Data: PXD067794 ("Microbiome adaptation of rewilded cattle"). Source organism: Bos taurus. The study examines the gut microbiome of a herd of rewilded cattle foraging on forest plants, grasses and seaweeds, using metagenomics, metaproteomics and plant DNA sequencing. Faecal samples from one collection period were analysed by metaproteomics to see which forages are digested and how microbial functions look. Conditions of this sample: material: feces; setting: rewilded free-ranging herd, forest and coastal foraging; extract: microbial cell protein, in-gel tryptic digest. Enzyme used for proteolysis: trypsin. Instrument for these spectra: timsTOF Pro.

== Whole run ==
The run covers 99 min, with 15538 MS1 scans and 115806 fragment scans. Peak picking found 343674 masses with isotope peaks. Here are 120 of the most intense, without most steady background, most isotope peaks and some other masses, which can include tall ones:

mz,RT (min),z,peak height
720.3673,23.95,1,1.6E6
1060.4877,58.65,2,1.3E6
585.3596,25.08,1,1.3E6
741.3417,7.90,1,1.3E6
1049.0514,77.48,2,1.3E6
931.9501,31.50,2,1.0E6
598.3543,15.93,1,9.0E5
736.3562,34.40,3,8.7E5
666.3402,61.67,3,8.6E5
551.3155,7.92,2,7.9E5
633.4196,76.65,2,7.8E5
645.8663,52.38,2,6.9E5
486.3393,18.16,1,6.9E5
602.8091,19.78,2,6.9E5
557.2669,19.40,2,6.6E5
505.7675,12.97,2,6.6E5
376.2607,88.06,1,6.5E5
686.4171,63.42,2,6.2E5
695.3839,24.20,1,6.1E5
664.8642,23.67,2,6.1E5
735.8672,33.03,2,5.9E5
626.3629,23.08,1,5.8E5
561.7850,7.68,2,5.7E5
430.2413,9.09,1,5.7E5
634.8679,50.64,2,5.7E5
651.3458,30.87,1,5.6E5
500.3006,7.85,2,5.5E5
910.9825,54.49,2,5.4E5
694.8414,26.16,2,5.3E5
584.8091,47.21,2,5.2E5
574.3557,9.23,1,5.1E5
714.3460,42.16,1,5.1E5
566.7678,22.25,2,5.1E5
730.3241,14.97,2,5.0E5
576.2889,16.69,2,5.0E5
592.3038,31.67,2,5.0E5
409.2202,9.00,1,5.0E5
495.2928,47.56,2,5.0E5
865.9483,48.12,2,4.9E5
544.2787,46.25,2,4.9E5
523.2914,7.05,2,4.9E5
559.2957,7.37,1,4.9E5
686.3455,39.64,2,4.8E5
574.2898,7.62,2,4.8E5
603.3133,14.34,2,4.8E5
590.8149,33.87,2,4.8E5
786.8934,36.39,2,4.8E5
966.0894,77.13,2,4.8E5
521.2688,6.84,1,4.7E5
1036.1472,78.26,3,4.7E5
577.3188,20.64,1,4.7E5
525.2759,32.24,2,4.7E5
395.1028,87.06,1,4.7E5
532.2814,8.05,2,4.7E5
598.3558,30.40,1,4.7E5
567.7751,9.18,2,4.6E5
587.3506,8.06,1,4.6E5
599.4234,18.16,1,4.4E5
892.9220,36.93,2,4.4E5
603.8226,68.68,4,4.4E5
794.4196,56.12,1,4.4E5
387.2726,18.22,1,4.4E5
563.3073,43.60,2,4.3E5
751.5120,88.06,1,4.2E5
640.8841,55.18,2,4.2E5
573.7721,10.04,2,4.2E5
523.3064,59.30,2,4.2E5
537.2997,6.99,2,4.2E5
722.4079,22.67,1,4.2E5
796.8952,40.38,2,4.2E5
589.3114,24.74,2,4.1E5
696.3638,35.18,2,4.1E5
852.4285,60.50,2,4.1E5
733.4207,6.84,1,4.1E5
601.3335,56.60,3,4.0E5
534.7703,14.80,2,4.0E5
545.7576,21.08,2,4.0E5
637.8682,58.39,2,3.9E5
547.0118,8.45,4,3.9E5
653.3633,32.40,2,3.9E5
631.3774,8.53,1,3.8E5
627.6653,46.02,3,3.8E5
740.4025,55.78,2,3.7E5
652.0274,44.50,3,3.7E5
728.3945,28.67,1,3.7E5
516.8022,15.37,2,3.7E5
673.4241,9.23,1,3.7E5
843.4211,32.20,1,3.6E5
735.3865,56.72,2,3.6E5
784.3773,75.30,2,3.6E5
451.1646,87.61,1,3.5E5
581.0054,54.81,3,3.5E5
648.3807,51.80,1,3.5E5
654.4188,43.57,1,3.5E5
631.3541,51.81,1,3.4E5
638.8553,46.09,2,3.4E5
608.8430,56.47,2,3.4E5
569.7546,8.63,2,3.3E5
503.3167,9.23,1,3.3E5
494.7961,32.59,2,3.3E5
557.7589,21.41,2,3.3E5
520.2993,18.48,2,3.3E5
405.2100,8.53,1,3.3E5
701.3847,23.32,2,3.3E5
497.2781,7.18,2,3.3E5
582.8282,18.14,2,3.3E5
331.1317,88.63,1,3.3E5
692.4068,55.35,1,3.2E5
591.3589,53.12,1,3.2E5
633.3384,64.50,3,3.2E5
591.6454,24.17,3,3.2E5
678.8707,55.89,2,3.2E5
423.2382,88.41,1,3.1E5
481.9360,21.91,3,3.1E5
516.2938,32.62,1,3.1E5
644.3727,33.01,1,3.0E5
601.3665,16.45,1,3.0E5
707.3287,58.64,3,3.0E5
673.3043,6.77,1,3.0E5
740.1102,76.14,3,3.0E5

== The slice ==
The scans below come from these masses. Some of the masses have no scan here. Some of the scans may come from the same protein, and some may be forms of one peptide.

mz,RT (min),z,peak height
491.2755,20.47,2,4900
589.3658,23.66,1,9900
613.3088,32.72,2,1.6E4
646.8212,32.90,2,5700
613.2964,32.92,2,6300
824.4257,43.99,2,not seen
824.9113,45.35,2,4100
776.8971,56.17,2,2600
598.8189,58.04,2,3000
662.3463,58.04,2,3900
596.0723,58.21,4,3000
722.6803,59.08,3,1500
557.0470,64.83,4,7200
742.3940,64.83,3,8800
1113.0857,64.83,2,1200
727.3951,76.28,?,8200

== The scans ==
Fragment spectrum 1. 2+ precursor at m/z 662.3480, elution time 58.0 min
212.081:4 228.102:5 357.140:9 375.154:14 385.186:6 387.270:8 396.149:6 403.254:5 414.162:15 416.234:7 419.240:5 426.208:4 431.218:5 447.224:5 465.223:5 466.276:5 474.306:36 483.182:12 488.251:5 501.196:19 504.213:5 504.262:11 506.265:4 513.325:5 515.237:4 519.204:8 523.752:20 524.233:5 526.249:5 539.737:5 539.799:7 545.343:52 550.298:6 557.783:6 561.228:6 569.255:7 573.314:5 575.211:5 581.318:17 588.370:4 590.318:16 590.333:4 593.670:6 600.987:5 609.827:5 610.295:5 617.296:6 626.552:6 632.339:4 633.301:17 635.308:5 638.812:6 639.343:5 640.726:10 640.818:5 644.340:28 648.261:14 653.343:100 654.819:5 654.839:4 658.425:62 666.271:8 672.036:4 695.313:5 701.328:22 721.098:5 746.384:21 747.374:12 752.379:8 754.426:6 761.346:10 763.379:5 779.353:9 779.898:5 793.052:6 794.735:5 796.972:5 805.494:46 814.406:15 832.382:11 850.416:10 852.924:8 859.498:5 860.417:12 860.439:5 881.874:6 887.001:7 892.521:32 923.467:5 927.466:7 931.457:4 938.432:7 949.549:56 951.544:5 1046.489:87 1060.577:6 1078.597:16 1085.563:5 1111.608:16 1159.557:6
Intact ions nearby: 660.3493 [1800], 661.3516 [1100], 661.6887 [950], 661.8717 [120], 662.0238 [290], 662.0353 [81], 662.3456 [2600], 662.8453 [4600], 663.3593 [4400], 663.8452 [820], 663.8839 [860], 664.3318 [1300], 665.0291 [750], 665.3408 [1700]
Fragment ions: {"387.270": "y3", "474.306": "y4", "545.343": "y5", "658.425": "y6", "805.494": "y7", "403.254": "y7^2", "892.521": "y8", "949.549": "y9", "1078.597": "y10", "539.799": "y10^2", "590.318": "y11^2", "375.154": "b4", "519.204": "b6", "666.271": "b7", "779.353": "b8", "466.276": "y9-H2O^2", "1060.577": "y10-H2O", "581.318": "y11-H2O^2", "609.827": "y12-H2O^2", "228.102": "b3-H2O", "357.140": "b4-H2O", "414.162": "b5-H2O", "501.196": "b6-H2O", "648.261": "b7-H2O", "761.346": "b8-H2O", "832.382": "b9-H2O", "653.343": "precursor-H2O^2"}
Leading candidate: SGTEGSFLASLVR (very high)

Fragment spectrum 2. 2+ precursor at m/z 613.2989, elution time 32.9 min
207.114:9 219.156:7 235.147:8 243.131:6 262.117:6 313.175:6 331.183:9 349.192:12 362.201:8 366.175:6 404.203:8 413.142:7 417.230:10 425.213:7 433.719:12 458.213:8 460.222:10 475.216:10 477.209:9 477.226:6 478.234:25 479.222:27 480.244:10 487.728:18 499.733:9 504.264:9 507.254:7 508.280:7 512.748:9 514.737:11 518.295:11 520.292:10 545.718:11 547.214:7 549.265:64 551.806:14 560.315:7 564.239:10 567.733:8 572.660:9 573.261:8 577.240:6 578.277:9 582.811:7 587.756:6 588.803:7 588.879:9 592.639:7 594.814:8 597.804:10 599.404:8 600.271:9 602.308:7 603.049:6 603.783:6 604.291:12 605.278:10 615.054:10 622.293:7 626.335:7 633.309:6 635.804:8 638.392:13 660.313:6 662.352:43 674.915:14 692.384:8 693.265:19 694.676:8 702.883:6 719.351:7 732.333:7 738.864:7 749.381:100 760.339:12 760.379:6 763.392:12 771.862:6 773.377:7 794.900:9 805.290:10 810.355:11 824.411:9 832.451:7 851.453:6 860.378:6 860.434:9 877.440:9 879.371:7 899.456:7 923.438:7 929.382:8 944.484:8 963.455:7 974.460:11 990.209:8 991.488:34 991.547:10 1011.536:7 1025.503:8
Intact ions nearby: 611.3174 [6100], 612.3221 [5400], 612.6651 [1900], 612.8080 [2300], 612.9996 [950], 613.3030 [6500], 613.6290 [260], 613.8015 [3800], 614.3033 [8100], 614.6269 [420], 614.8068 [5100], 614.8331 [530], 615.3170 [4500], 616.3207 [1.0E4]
Fragment ions: {"349.192": "y2", "478.234": "y3", "549.265": "y4", "662.352": "y5", "749.381": "y6", "877.440": "y7", "991.488": "y8", "477.209": "b4", "564.239": "b5", "460.222": "y3-H2O", "974.460": "y8-NH3", "487.728": "y8-NH3^2", "547.214": "b5-NH3", "860.378": "b8-NH3", "207.114": "a2", "604.291": "precursor-H2O^2"}
Leading candidate: SFNQSLAEW[Oxidation]K (moderate)

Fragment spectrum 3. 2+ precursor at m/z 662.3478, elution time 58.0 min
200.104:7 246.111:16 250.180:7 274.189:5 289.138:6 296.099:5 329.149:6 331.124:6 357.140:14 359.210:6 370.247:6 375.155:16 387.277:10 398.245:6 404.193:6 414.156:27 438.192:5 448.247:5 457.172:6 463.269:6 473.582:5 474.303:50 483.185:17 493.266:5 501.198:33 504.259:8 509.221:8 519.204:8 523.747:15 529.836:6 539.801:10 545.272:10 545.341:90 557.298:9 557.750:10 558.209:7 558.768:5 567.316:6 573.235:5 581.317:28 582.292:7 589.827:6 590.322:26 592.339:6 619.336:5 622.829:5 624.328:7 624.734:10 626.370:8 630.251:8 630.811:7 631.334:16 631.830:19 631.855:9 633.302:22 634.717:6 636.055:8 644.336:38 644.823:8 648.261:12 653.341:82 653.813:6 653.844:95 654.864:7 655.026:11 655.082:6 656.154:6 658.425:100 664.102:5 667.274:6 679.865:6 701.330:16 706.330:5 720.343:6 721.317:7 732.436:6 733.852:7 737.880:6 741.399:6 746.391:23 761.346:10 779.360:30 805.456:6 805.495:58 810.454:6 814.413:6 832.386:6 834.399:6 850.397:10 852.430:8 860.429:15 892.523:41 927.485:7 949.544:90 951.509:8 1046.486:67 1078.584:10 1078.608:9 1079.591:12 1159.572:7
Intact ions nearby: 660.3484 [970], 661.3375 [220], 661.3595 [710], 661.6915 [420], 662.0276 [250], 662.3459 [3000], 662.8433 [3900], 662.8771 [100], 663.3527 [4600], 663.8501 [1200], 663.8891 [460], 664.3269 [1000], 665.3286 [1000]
The same precursor as scan 1 and at about the same time. The peaks in common include scan 1's y5, y6, y7, y8, y9, y10, y10^2 and y11^2.
Fragment ions: {"274.189": "y2", "387.277": "y3", "474.303": "y4", "545.341": "y5", "658.425": "y6", "805.495": "y7", "892.523": "y8", "949.544": "y9", "1078.584": "y10", "539.801": "y10^2", "590.322": "y11^2", "246.111": "b3", "375.155": "b4", "519.204": "b6", "779.360": "b8", "850.397": "b9", "370.247": "y3-NH3", "581.317": "y11-H2O^2", "357.140": "b4-H2O", "414.156": "b5-H2O", "501.198": "b6-H2O", "648.261": "b7-H2O", "761.346": "b8-H2O", "832.386": "b9-H2O", "653.341": "precursor-H2O^2", "653.844": "precursor-NH3^2", "1079.591": "y10 iso1"}
Leading candidate: SGTEGSFLASLVR (very high)

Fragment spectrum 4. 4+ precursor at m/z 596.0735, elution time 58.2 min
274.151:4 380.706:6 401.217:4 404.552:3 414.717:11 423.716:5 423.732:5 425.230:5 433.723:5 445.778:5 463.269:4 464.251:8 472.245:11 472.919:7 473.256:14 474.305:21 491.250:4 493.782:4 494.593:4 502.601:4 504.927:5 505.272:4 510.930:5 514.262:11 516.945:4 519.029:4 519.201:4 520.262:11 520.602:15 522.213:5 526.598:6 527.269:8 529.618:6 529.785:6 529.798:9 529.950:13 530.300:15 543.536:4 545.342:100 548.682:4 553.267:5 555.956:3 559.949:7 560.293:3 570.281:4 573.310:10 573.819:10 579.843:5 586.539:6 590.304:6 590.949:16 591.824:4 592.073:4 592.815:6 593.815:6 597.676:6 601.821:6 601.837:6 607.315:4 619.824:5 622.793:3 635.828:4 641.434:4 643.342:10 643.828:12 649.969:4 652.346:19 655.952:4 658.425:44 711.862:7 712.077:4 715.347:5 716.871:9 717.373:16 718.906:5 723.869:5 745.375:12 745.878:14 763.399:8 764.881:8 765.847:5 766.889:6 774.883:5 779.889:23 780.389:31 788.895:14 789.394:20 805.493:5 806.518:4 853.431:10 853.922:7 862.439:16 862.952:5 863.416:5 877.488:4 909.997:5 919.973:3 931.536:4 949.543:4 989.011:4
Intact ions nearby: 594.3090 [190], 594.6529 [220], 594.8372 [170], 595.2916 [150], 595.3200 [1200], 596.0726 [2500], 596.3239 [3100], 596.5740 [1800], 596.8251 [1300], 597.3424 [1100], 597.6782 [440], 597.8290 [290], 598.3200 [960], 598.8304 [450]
Against scan 1, the neutral mass is about 1057.58 Da heavier. Recurring here: that scan's y4, y5, y6, y7 and y9.
Fragment ions: {"474.305": "y4", "545.342": "y5", "658.425": "y6", "805.493": "y7", "949.543": "y9", "423.716": "b8^2", "473.256": "b9^2", "529.798": "b10^2", "573.310": "b11^2", "601.821": "b12^2", "652.346": "b13^2", "716.871": "b14^2", "745.375": "b15^2", "788.895": "b16^2", "862.439": "b17^2", "931.536": "y9-H2O", "414.717": "b8-H2O^2", "464.251": "b9-H2O^2", "592.815": "b12-H2O^2", "643.342": "b13-H2O^2", "643.828": "b13-NH3^2", "779.889": "b16-H2O^2", "780.389": "b16-NH3^2", "853.431": "b17-H2O^2", "853.922": "b17-NH3^2", "989.011": "b20-H2O^2", "591.824": "precursor-NH3^4", "592.073": "precursor-NH3^4 iso1", "745.878": "b15^2 iso1", "789.394": "b16^2 iso1"}
Leading candidate: RHSGHLASVLSGTEGSFLASLVR (very high)

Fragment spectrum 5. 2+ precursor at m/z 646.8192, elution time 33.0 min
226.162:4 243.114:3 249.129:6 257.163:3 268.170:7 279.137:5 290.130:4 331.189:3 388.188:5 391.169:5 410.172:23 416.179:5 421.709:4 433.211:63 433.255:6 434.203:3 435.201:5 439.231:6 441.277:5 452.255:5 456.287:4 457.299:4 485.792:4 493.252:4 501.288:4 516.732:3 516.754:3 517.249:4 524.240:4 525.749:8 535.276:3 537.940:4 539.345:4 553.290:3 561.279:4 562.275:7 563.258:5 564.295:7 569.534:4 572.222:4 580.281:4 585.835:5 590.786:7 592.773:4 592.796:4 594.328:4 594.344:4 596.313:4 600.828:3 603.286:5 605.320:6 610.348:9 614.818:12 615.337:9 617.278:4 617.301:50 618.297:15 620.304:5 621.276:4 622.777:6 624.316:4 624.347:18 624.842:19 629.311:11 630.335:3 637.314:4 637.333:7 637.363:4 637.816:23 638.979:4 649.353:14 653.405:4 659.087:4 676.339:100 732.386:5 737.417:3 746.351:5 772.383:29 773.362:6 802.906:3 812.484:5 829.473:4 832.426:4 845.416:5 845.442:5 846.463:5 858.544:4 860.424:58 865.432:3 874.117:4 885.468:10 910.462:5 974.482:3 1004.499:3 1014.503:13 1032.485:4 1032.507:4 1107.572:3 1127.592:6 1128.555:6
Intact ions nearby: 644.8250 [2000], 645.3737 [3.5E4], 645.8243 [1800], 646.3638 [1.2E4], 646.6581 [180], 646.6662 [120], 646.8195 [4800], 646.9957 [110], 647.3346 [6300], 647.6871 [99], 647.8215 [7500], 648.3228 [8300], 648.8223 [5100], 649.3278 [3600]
Fragment ions: {"279.137": "y2", "433.211": "y4", "617.301": "y6", "435.201": "b3", "563.258": "b4", "676.339": "b5", "860.424": "b7", "1014.503": "b9", "1127.592": "b10", "564.295": "b10^2", "421.709": "b7-H2O^2", "832.426": "a7", "614.818": "precursor-CH4SO^2", "637.816": "precursor-H2O^2"}
Leading candidate: YRDQIPSPGLM[Oxidation] (very high)

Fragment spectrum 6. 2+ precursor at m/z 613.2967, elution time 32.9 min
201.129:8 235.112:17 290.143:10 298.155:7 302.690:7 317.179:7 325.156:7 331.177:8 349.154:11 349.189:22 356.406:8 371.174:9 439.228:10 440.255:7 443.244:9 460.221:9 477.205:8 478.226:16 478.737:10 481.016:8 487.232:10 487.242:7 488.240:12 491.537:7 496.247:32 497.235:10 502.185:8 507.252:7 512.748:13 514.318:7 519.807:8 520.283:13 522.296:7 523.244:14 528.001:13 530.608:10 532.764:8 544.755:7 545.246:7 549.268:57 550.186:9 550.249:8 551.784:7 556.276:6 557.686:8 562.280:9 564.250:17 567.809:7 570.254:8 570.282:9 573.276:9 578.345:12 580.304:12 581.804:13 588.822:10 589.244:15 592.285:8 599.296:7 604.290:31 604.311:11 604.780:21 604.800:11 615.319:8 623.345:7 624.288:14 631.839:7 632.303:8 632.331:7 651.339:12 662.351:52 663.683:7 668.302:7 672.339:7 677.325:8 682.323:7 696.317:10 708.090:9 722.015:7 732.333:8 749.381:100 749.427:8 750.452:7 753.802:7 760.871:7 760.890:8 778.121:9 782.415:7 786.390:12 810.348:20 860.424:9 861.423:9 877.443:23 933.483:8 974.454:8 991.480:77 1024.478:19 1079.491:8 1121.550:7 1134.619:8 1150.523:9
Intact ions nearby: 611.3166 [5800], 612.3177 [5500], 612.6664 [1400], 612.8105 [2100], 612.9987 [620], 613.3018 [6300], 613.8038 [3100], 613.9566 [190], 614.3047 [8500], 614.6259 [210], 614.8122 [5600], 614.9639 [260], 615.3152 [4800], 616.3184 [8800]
Fragment ions: {"349.189": "y2", "478.226": "y3", "549.268": "y4", "662.351": "y5", "749.381": "y6", "877.443": "y7", "439.228": "y7^2", "991.480": "y8", "496.247": "y8^2", "235.112": "b2", "349.154": "b3", "477.205": "b4", "564.250": "b5", "677.325": "b6", "1079.491": "b9", "331.177": "y2-H2O", "460.221": "y3-H2O", "860.424": "y7-NH3", "974.454": "y8-NH3", "487.242": "y8-H2O^2", "604.290": "precursor-H2O^2", "604.780": "precursor-NH3^2", "861.423": "y7-NH3 iso1"}
Leading candidate: SFNQSLAEW[Oxidation]K (high)

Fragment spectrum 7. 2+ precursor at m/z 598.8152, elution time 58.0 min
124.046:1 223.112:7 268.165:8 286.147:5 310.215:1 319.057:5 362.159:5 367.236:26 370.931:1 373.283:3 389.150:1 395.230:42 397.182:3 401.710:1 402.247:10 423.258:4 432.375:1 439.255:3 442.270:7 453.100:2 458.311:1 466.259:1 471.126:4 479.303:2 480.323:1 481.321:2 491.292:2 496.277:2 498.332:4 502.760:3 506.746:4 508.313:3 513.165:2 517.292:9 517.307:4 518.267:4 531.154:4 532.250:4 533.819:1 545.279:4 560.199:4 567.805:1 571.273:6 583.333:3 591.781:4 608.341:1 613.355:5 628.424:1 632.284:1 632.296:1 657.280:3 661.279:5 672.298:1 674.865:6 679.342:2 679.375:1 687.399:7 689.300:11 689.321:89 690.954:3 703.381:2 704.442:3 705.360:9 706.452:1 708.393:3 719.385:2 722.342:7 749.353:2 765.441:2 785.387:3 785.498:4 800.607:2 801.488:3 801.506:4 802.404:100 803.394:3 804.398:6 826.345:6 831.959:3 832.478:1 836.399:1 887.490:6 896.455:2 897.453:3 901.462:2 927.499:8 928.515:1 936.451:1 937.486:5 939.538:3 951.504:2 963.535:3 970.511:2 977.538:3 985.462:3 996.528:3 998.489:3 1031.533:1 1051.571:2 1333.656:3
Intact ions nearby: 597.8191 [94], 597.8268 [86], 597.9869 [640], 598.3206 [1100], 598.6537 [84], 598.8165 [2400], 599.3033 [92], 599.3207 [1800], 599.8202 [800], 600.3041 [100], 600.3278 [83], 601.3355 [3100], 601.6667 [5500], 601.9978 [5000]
Fragment ions: {"402.247": "y3", "632.296": "y5", "689.321": "y6", "802.404": "y7", "401.710": "y7^2", "901.462": "y8", "395.230": "b4", "508.313": "b5", "672.298": "y6-NH3", "785.387": "y7-NH3", "491.292": "b5-NH3", "268.165": "a3", "367.236": "a4"}
Leading candidate: [Gln->pyro-Glu]-QLAVIGDDINR (high)

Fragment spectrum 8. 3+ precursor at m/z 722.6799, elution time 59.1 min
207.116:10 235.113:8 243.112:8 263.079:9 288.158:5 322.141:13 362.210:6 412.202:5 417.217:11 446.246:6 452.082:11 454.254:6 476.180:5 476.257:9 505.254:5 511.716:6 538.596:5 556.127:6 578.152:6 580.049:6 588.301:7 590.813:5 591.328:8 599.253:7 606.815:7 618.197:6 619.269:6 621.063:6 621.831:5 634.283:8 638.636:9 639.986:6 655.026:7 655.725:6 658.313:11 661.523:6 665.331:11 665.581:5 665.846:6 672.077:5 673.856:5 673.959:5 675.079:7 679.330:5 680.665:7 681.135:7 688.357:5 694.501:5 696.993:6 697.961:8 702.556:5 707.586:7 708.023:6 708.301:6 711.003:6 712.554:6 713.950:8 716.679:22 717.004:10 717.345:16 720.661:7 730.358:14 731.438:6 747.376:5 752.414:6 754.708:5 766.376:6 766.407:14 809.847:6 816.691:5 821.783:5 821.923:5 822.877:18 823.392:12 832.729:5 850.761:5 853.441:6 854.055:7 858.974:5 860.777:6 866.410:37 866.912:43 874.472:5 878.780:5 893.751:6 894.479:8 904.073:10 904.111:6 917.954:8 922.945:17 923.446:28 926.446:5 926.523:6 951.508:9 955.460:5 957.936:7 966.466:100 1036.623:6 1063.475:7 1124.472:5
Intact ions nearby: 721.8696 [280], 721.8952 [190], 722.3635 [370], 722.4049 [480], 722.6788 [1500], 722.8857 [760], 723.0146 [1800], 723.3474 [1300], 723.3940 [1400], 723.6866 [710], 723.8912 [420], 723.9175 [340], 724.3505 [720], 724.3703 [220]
Fragment ions: {"731.438": "y6", "894.479": "y7", "951.508": "y8", "476.257": "y8^2", "621.831": "y10^2", "665.331": "y11^2", "822.877": "y14^2", "866.410": "y15^2", "922.945": "y16^2", "966.466": "y17^2", "322.141": "b3", "957.936": "y17-NH3^2", "417.217": "b4-H2O", "619.269": "b6-H2O", "207.116": "a2", "716.679": "precursor-H2O^3", "717.004": "precursor-NH3^3", "717.345": "precursor-NH3^3 iso1", "866.912": "y15^2 iso1", "923.446": "y16^2 iso1"}
Leading candidate: SFSLSDAESYQGYIDDLKK (very high)

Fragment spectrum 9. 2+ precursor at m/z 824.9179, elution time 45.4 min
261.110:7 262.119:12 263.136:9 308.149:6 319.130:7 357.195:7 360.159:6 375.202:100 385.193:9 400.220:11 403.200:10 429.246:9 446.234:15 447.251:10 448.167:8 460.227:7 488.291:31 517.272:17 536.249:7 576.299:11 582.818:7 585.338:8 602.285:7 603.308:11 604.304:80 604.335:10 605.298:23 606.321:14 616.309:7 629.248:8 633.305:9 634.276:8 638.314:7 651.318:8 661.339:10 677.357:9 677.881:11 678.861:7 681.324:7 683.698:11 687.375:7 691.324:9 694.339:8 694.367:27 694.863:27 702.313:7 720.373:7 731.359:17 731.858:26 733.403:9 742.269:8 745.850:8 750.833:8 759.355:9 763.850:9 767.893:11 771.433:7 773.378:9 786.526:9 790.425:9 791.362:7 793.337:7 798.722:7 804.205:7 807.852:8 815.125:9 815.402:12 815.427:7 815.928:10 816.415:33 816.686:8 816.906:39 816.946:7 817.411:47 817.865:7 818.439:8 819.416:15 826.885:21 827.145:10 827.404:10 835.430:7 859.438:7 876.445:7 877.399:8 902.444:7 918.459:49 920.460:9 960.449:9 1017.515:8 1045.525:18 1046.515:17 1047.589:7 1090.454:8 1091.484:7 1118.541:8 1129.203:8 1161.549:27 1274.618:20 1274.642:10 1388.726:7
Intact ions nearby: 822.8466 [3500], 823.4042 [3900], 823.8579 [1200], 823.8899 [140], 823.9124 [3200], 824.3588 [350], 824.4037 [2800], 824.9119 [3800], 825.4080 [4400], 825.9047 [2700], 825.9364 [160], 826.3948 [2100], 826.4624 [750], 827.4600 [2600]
Fragment ions: {"446.234": "y4", "517.272": "y5", "604.304": "y6", "817.411": "y8", "918.459": "y9", "1046.515": "y10", "1161.549": "y11", "694.367": "y13^2", "767.893": "y14^2", "262.119": "b2", "375.202": "b3", "488.291": "b4", "603.308": "b5", "731.359": "b6", "1045.525": "b9", "1274.642": "b12", "357.195": "b3-H2O", "815.402": "b7-NH3", "816.415": "precursor-NH3^2", "694.863": "y13^2 iso1"}
Leading candidate: NFILDQTNVSAAAQ[Deamidated]R (low)

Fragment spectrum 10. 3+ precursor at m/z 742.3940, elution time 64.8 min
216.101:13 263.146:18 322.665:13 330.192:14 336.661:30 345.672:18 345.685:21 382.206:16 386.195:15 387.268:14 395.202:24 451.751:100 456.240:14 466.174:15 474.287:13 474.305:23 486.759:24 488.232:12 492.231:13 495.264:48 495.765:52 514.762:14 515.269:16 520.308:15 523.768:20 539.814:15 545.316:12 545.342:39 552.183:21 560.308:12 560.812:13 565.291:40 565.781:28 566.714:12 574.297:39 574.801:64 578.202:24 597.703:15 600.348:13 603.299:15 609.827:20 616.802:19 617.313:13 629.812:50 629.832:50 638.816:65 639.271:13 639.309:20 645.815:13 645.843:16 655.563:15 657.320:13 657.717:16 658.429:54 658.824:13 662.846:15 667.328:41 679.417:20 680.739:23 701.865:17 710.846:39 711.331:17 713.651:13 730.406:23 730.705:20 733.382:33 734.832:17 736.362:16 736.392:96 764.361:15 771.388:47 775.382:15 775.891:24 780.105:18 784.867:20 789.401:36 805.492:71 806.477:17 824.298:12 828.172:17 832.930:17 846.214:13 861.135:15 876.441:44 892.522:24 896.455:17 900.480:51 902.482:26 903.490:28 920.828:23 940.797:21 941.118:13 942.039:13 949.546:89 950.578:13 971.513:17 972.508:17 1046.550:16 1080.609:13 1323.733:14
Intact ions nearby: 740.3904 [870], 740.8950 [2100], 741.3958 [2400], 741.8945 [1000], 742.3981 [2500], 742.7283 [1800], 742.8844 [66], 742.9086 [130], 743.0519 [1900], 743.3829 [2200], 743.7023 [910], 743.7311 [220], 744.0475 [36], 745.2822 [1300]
Relative to scan 4, this peptide measures about 156.10 Da lighter. Shared peaks include that scan's y4, y5, y6, y7 and y9. Shifted by that mass, divided by the ion's charge: that scan's b8^2 to 345.672 (b7^2 here), b9^2 to 395.202 (b8^2 here), b10^2 to 451.751 (b9^2 here), b11^2 to 495.264 (b10^2 here), b12^2 to 523.768 (b11^2 here).
Fragment ions: {"387.268": "y3", "474.305": "y4", "545.342": "y5", "658.429": "y6", "805.492": "y7", "892.522": "y8", "949.546": "y9", "603.299": "b6", "345.672": "b7^2", "789.401": "b8", "395.202": "b8^2", "902.482": "b9", "451.751": "b9^2", "495.264": "b10^2", "1046.550": "b11", "523.768": "b11^2", "574.297": "b12^2", "638.816": "b13^2", "667.328": "b14^2", "710.846": "b15^2", "876.441": "b18^2", "609.827": "y12-H2O^2", "336.661": "b7-H2O^2", "771.388": "b8-H2O", "386.195": "b8-H2O^2", "971.513": "b10-H2O", "514.762": "b11-H2O^2", "565.291": "b12-H2O^2", "629.812": "b13-H2O^2", "775.382": "b16-H2O^2", "736.392": "precursor-H2O^3", "495.765": "b10^2 iso1", "515.269": "b11-H2O^2 iso1", "903.490": "b9 iso1", "972.508": "b10-H2O iso1"}
Leading candidate: HSGHLASVLSGTEGSFLASLVR (very high)

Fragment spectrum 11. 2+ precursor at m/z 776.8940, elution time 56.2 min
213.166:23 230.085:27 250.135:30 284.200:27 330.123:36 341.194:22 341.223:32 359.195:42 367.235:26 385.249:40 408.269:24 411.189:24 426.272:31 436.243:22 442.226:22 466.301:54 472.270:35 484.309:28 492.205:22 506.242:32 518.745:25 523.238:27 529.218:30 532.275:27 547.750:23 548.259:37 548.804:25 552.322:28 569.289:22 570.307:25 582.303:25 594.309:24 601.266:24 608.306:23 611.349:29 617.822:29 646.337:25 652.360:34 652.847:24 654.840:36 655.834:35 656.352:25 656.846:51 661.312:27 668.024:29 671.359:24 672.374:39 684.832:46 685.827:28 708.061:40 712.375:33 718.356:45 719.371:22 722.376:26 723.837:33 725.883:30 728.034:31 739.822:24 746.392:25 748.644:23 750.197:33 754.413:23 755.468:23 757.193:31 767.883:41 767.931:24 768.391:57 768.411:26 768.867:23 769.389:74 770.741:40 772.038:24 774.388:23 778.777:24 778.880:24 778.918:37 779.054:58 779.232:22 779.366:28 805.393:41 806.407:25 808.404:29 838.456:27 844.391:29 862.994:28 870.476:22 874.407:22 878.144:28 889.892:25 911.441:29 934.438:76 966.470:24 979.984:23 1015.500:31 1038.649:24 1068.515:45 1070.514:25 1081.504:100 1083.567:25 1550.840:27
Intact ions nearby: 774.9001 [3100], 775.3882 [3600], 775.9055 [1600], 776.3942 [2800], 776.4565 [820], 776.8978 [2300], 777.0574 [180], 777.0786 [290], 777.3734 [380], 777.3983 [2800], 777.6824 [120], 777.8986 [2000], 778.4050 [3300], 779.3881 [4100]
Fragment ions: {"548.259": "y4", "718.356": "y6", "805.393": "y7", "934.438": "y8", "1081.504": "y9", "684.832": "y12^2", "359.195": "b4", "472.270": "b5", "767.883": "precursor-H2O^2", "768.391": "precursor-NH3^2"}
Leading candidate: IASSLFESGINW[Oxidation]GR (moderate)

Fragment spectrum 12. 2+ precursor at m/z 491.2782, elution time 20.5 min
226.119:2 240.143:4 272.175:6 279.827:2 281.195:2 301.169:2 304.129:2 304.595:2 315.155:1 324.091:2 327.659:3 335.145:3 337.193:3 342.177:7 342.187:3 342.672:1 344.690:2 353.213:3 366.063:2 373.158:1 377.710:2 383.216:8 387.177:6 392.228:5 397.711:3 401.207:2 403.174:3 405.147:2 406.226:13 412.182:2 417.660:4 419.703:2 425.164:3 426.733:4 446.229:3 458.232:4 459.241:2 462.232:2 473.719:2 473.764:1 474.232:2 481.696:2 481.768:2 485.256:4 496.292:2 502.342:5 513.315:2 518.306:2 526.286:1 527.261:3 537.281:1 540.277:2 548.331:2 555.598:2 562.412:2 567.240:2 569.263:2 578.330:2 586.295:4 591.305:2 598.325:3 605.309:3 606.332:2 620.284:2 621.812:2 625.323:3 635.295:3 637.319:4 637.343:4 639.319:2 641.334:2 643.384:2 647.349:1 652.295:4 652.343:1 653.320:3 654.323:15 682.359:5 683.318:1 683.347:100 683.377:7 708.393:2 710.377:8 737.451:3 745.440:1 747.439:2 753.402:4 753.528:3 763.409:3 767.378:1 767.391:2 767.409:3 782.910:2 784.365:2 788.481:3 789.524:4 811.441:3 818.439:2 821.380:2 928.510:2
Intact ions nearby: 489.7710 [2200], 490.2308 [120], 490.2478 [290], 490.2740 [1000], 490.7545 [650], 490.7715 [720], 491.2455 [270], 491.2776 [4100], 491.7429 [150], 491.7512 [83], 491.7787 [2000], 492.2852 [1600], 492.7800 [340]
Fragment ions: {"272.175": "y2", "401.207": "y3", "458.232": "y4", "586.295": "y5", "683.347": "y6", "342.177": "y6^2", "811.441": "y7", "406.226": "y7^2", "710.377": "b7", "569.263": "y5-NH3", "397.711": "y7-NH3^2", "281.195": "b3-H2O", "412.182": "PQGE internal"}
Leading candidate: GLKPQGEPR (very high)

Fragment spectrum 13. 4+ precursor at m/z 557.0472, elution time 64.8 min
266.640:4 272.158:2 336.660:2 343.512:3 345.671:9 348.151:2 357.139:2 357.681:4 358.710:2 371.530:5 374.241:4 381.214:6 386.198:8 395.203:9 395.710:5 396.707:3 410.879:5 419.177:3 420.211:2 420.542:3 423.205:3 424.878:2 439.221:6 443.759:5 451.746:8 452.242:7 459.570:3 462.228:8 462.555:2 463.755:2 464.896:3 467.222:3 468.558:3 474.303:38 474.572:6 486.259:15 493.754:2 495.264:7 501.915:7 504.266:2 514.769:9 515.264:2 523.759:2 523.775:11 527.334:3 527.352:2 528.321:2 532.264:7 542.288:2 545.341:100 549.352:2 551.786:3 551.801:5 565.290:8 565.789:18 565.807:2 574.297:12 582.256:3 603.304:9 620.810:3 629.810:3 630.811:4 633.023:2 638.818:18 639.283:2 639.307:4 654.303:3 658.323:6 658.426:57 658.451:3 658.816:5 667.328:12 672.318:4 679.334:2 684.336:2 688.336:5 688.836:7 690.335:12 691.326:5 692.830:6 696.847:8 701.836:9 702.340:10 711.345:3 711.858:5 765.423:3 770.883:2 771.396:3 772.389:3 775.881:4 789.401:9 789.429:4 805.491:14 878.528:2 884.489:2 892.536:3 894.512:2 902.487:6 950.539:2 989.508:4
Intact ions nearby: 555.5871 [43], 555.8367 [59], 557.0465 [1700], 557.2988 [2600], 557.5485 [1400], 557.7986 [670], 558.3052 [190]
The same neutral mass as scan 10, at another charge and at about the same time. Recurring here: scan 10's b12^2, b13^2, b14^2, y4, y5, y6, y7 and y8.
Fragment ions: {"474.303": "y4", "545.341": "y5", "658.426": "y6", "805.491": "y7", "892.536": "y8", "419.177": "b4", "532.264": "b5", "266.640": "b5^2", "603.304": "b6", "690.335": "b7", "345.671": "b7^2", "789.401": "b8", "395.203": "b8^2", "902.487": "b9", "451.746": "b9^2", "989.508": "b10", "495.264": "b10^2", "523.775": "b11^2", "574.297": "b12^2", "638.818": "b13^2", "667.328": "b14^2", "527.334": "y5-H2O", "528.321": "y5-NH3", "672.318": "b7-H2O", "336.660": "b7-H2O^2", "771.396": "b8-H2O", "386.198": "b8-H2O^2", "486.259": "b10-H2O^2", "514.769": "b11-H2O^2", "565.290": "b12-H2O^2", "629.810": "b13-H2O^2", "658.323": "b14-H2O^2", "701.836": "b15-H2O^2", "504.266": "a5", "272.158": "LAS internal", "702.340": "b15-H2O^2 iso1"}
Leading candidate: HSGHLASVLSGTEGSFLASLVR (very high)

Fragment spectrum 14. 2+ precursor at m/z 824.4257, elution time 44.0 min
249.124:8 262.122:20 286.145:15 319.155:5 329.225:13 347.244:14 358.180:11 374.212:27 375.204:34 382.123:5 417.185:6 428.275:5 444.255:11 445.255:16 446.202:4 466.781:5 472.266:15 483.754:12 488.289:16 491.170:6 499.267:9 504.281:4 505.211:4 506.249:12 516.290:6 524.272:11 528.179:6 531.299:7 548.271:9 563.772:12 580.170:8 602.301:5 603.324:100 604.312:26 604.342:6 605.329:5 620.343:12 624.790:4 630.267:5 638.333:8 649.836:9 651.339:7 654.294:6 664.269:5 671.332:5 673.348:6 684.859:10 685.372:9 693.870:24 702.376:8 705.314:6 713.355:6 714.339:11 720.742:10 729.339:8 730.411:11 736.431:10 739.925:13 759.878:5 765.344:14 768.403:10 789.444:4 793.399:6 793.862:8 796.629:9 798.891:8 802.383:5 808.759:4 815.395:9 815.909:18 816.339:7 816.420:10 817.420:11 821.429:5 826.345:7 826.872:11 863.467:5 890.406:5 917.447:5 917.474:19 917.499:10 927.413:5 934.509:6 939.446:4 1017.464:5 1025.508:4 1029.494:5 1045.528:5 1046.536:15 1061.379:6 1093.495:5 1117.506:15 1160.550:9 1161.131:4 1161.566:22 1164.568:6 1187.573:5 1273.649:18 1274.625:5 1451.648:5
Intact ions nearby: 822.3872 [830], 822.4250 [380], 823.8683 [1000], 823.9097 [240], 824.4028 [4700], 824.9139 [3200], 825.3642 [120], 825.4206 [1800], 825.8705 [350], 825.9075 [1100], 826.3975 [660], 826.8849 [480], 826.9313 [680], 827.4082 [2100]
Fragment ions: {"374.212": "y3", "445.255": "y4", "516.290": "y5", "702.376": "y7", "816.420": "y8", "917.474": "y9", "1160.550": "y11", "1273.649": "y12", "693.870": "y13^2", "262.122": "b2", "375.204": "b3", "488.289": "b4", "603.324": "b5", "1045.528": "b9", "1274.625": "b12", "499.267": "y5-NH3", "685.372": "y7-NH3", "684.859": "y13-H2O^2", "358.180": "b3-NH3", "713.355": "b6-H2O", "714.339": "b6-NH3", "815.395": "b7-NH3", "815.909": "precursor-NH3^2"}
Leading candidate: NFILDQTNVSAAAQR (very high)

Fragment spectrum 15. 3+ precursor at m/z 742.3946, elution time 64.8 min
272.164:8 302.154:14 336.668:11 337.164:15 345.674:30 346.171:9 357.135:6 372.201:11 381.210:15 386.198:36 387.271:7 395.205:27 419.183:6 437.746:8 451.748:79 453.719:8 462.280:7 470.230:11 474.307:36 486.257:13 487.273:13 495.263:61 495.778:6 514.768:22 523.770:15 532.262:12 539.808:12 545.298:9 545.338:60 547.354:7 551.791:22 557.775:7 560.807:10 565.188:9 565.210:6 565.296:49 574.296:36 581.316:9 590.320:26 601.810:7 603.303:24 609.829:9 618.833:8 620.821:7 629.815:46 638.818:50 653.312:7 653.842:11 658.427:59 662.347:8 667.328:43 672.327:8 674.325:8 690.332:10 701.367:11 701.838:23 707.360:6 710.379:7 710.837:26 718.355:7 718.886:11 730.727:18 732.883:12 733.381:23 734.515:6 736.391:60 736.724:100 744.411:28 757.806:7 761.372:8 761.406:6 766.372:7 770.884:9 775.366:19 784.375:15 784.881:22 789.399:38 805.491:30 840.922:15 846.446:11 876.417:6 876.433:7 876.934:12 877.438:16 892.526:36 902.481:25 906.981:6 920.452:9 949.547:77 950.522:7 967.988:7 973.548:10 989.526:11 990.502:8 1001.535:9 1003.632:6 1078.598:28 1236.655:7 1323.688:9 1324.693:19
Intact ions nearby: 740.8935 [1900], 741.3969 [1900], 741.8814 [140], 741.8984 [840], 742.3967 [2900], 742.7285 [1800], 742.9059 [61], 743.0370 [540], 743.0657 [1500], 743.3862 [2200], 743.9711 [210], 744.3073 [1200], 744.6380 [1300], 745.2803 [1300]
Same precursor as scan 10 and at about the same time. The peaks in common include that scan's b18^2, y3, y4, y5, y6, y7, y8 and y9.
Fragment ions: {"387.271": "y3", "474.307": "y4", "545.338": "y5", "658.427": "y6", "805.491": "y7", "892.526": "y8", "949.547": "y9", "1078.598": "y10", "539.808": "y10^2", "590.320": "y11^2", "1236.655": "y12", "618.833": "y12^2", "1323.688": "y13", "662.347": "y13^2", "718.886": "y14^2", "419.183": "b4", "532.262": "b5", "603.303": "b6", "302.154": "b6^2", "690.332": "b7", "345.674": "b7^2", "789.399": "b8", "395.205": "b8^2", "902.481": "b9", "451.748": "b9^2", "989.526": "b10", "495.263": "b10^2", "523.770": "b11^2", "574.296": "b12^2", "638.818": "b13^2", "667.328": "b14^2", "710.837": "b15^2", "784.375": "b16^2", "840.922": "b17^2", "876.433": "b18^2", "581.316": "y11-H2O^2", "609.829": "y12-H2O^2", "653.842": "y13-NH3^2", "710.379": "y14-NH3^2", "672.327": "b7-H2O", "336.668": "b7-H2O^2", "386.198": "b8-H2O^2", "486.257": "b10-H2O^2", "514.768": "b11-H2O^2", "565.296": "b12-H2O^2", "629.815": "b13-H2O^2", "701.838": "b15-H2O^2", "775.366": "b16-H2O^2", "761.406": "a8", "736.391": "precursor-H2O^3", "736.724": "precursor-NH3^3", "784.881": "b16^2 iso1", "876.934": "b18^2 iso1", "877.438": "b18^2 iso2"}
Leading candidate: HSGHLASVLSGTEGSFLASLVR (very high)

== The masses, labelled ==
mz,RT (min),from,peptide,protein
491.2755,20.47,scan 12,GLKPQGEPR,ATP1B3
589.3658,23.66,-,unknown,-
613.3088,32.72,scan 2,SFNQSLAEW[Oxidation]K (uncertain),"ATP1B3, if the peptide is right"
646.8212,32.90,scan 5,YRDQIPSPGLM[Oxidation],ATP1B3
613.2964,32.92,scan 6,SFNQSLAEW[Oxidation]K,ATP1B3
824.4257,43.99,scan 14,NFILDQTNVSAAAQR,HNRNPU
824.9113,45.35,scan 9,NFILDQTNVSAAAQ[Deamidated]R (only a guess),"HNRNPU, if the peptide is right"
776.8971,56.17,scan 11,IASSLFESGINW[Oxidation]GR (uncertain),"BAK1, if the peptide is right"
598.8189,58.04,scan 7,[Gln->pyro-Glu]-QLAVIGDDINR,BAK1
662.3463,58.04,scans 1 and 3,SGTEGSFLASLVR,REG3G
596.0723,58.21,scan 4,RHSGHLASVLSGTEGSFLASLVR,REG3G
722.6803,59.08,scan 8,SFSLSDAESYQGYIDDLKK,ATP1B3
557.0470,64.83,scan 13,HSGHLASVLSGTEGSFLASLVR,REG3G
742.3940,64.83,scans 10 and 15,HSGHLASVLSGTEGSFLASLVR,REG3G
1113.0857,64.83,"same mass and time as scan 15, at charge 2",HSGHLASVLSGTEGSFLASLVR,REG3G
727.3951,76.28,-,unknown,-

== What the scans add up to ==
- Scans 1, 3, 4, 10, 13 and 15: 3 peptides of Regenerating islet-derived 3 gamma (REG3G, Q3ZCJ9). These scans cover residues 68-90 of its 172 residues.
- Scans 5, 6, 8 and 12: 4 peptides of Sodium/potassium-transporting ATPase subunit beta-3 (ATP1B3, Q3T0C6). These scans cover residues 8-17, 72-82, 94-112 and 180-188 of its 279 residues. Scan 2 may belong here too.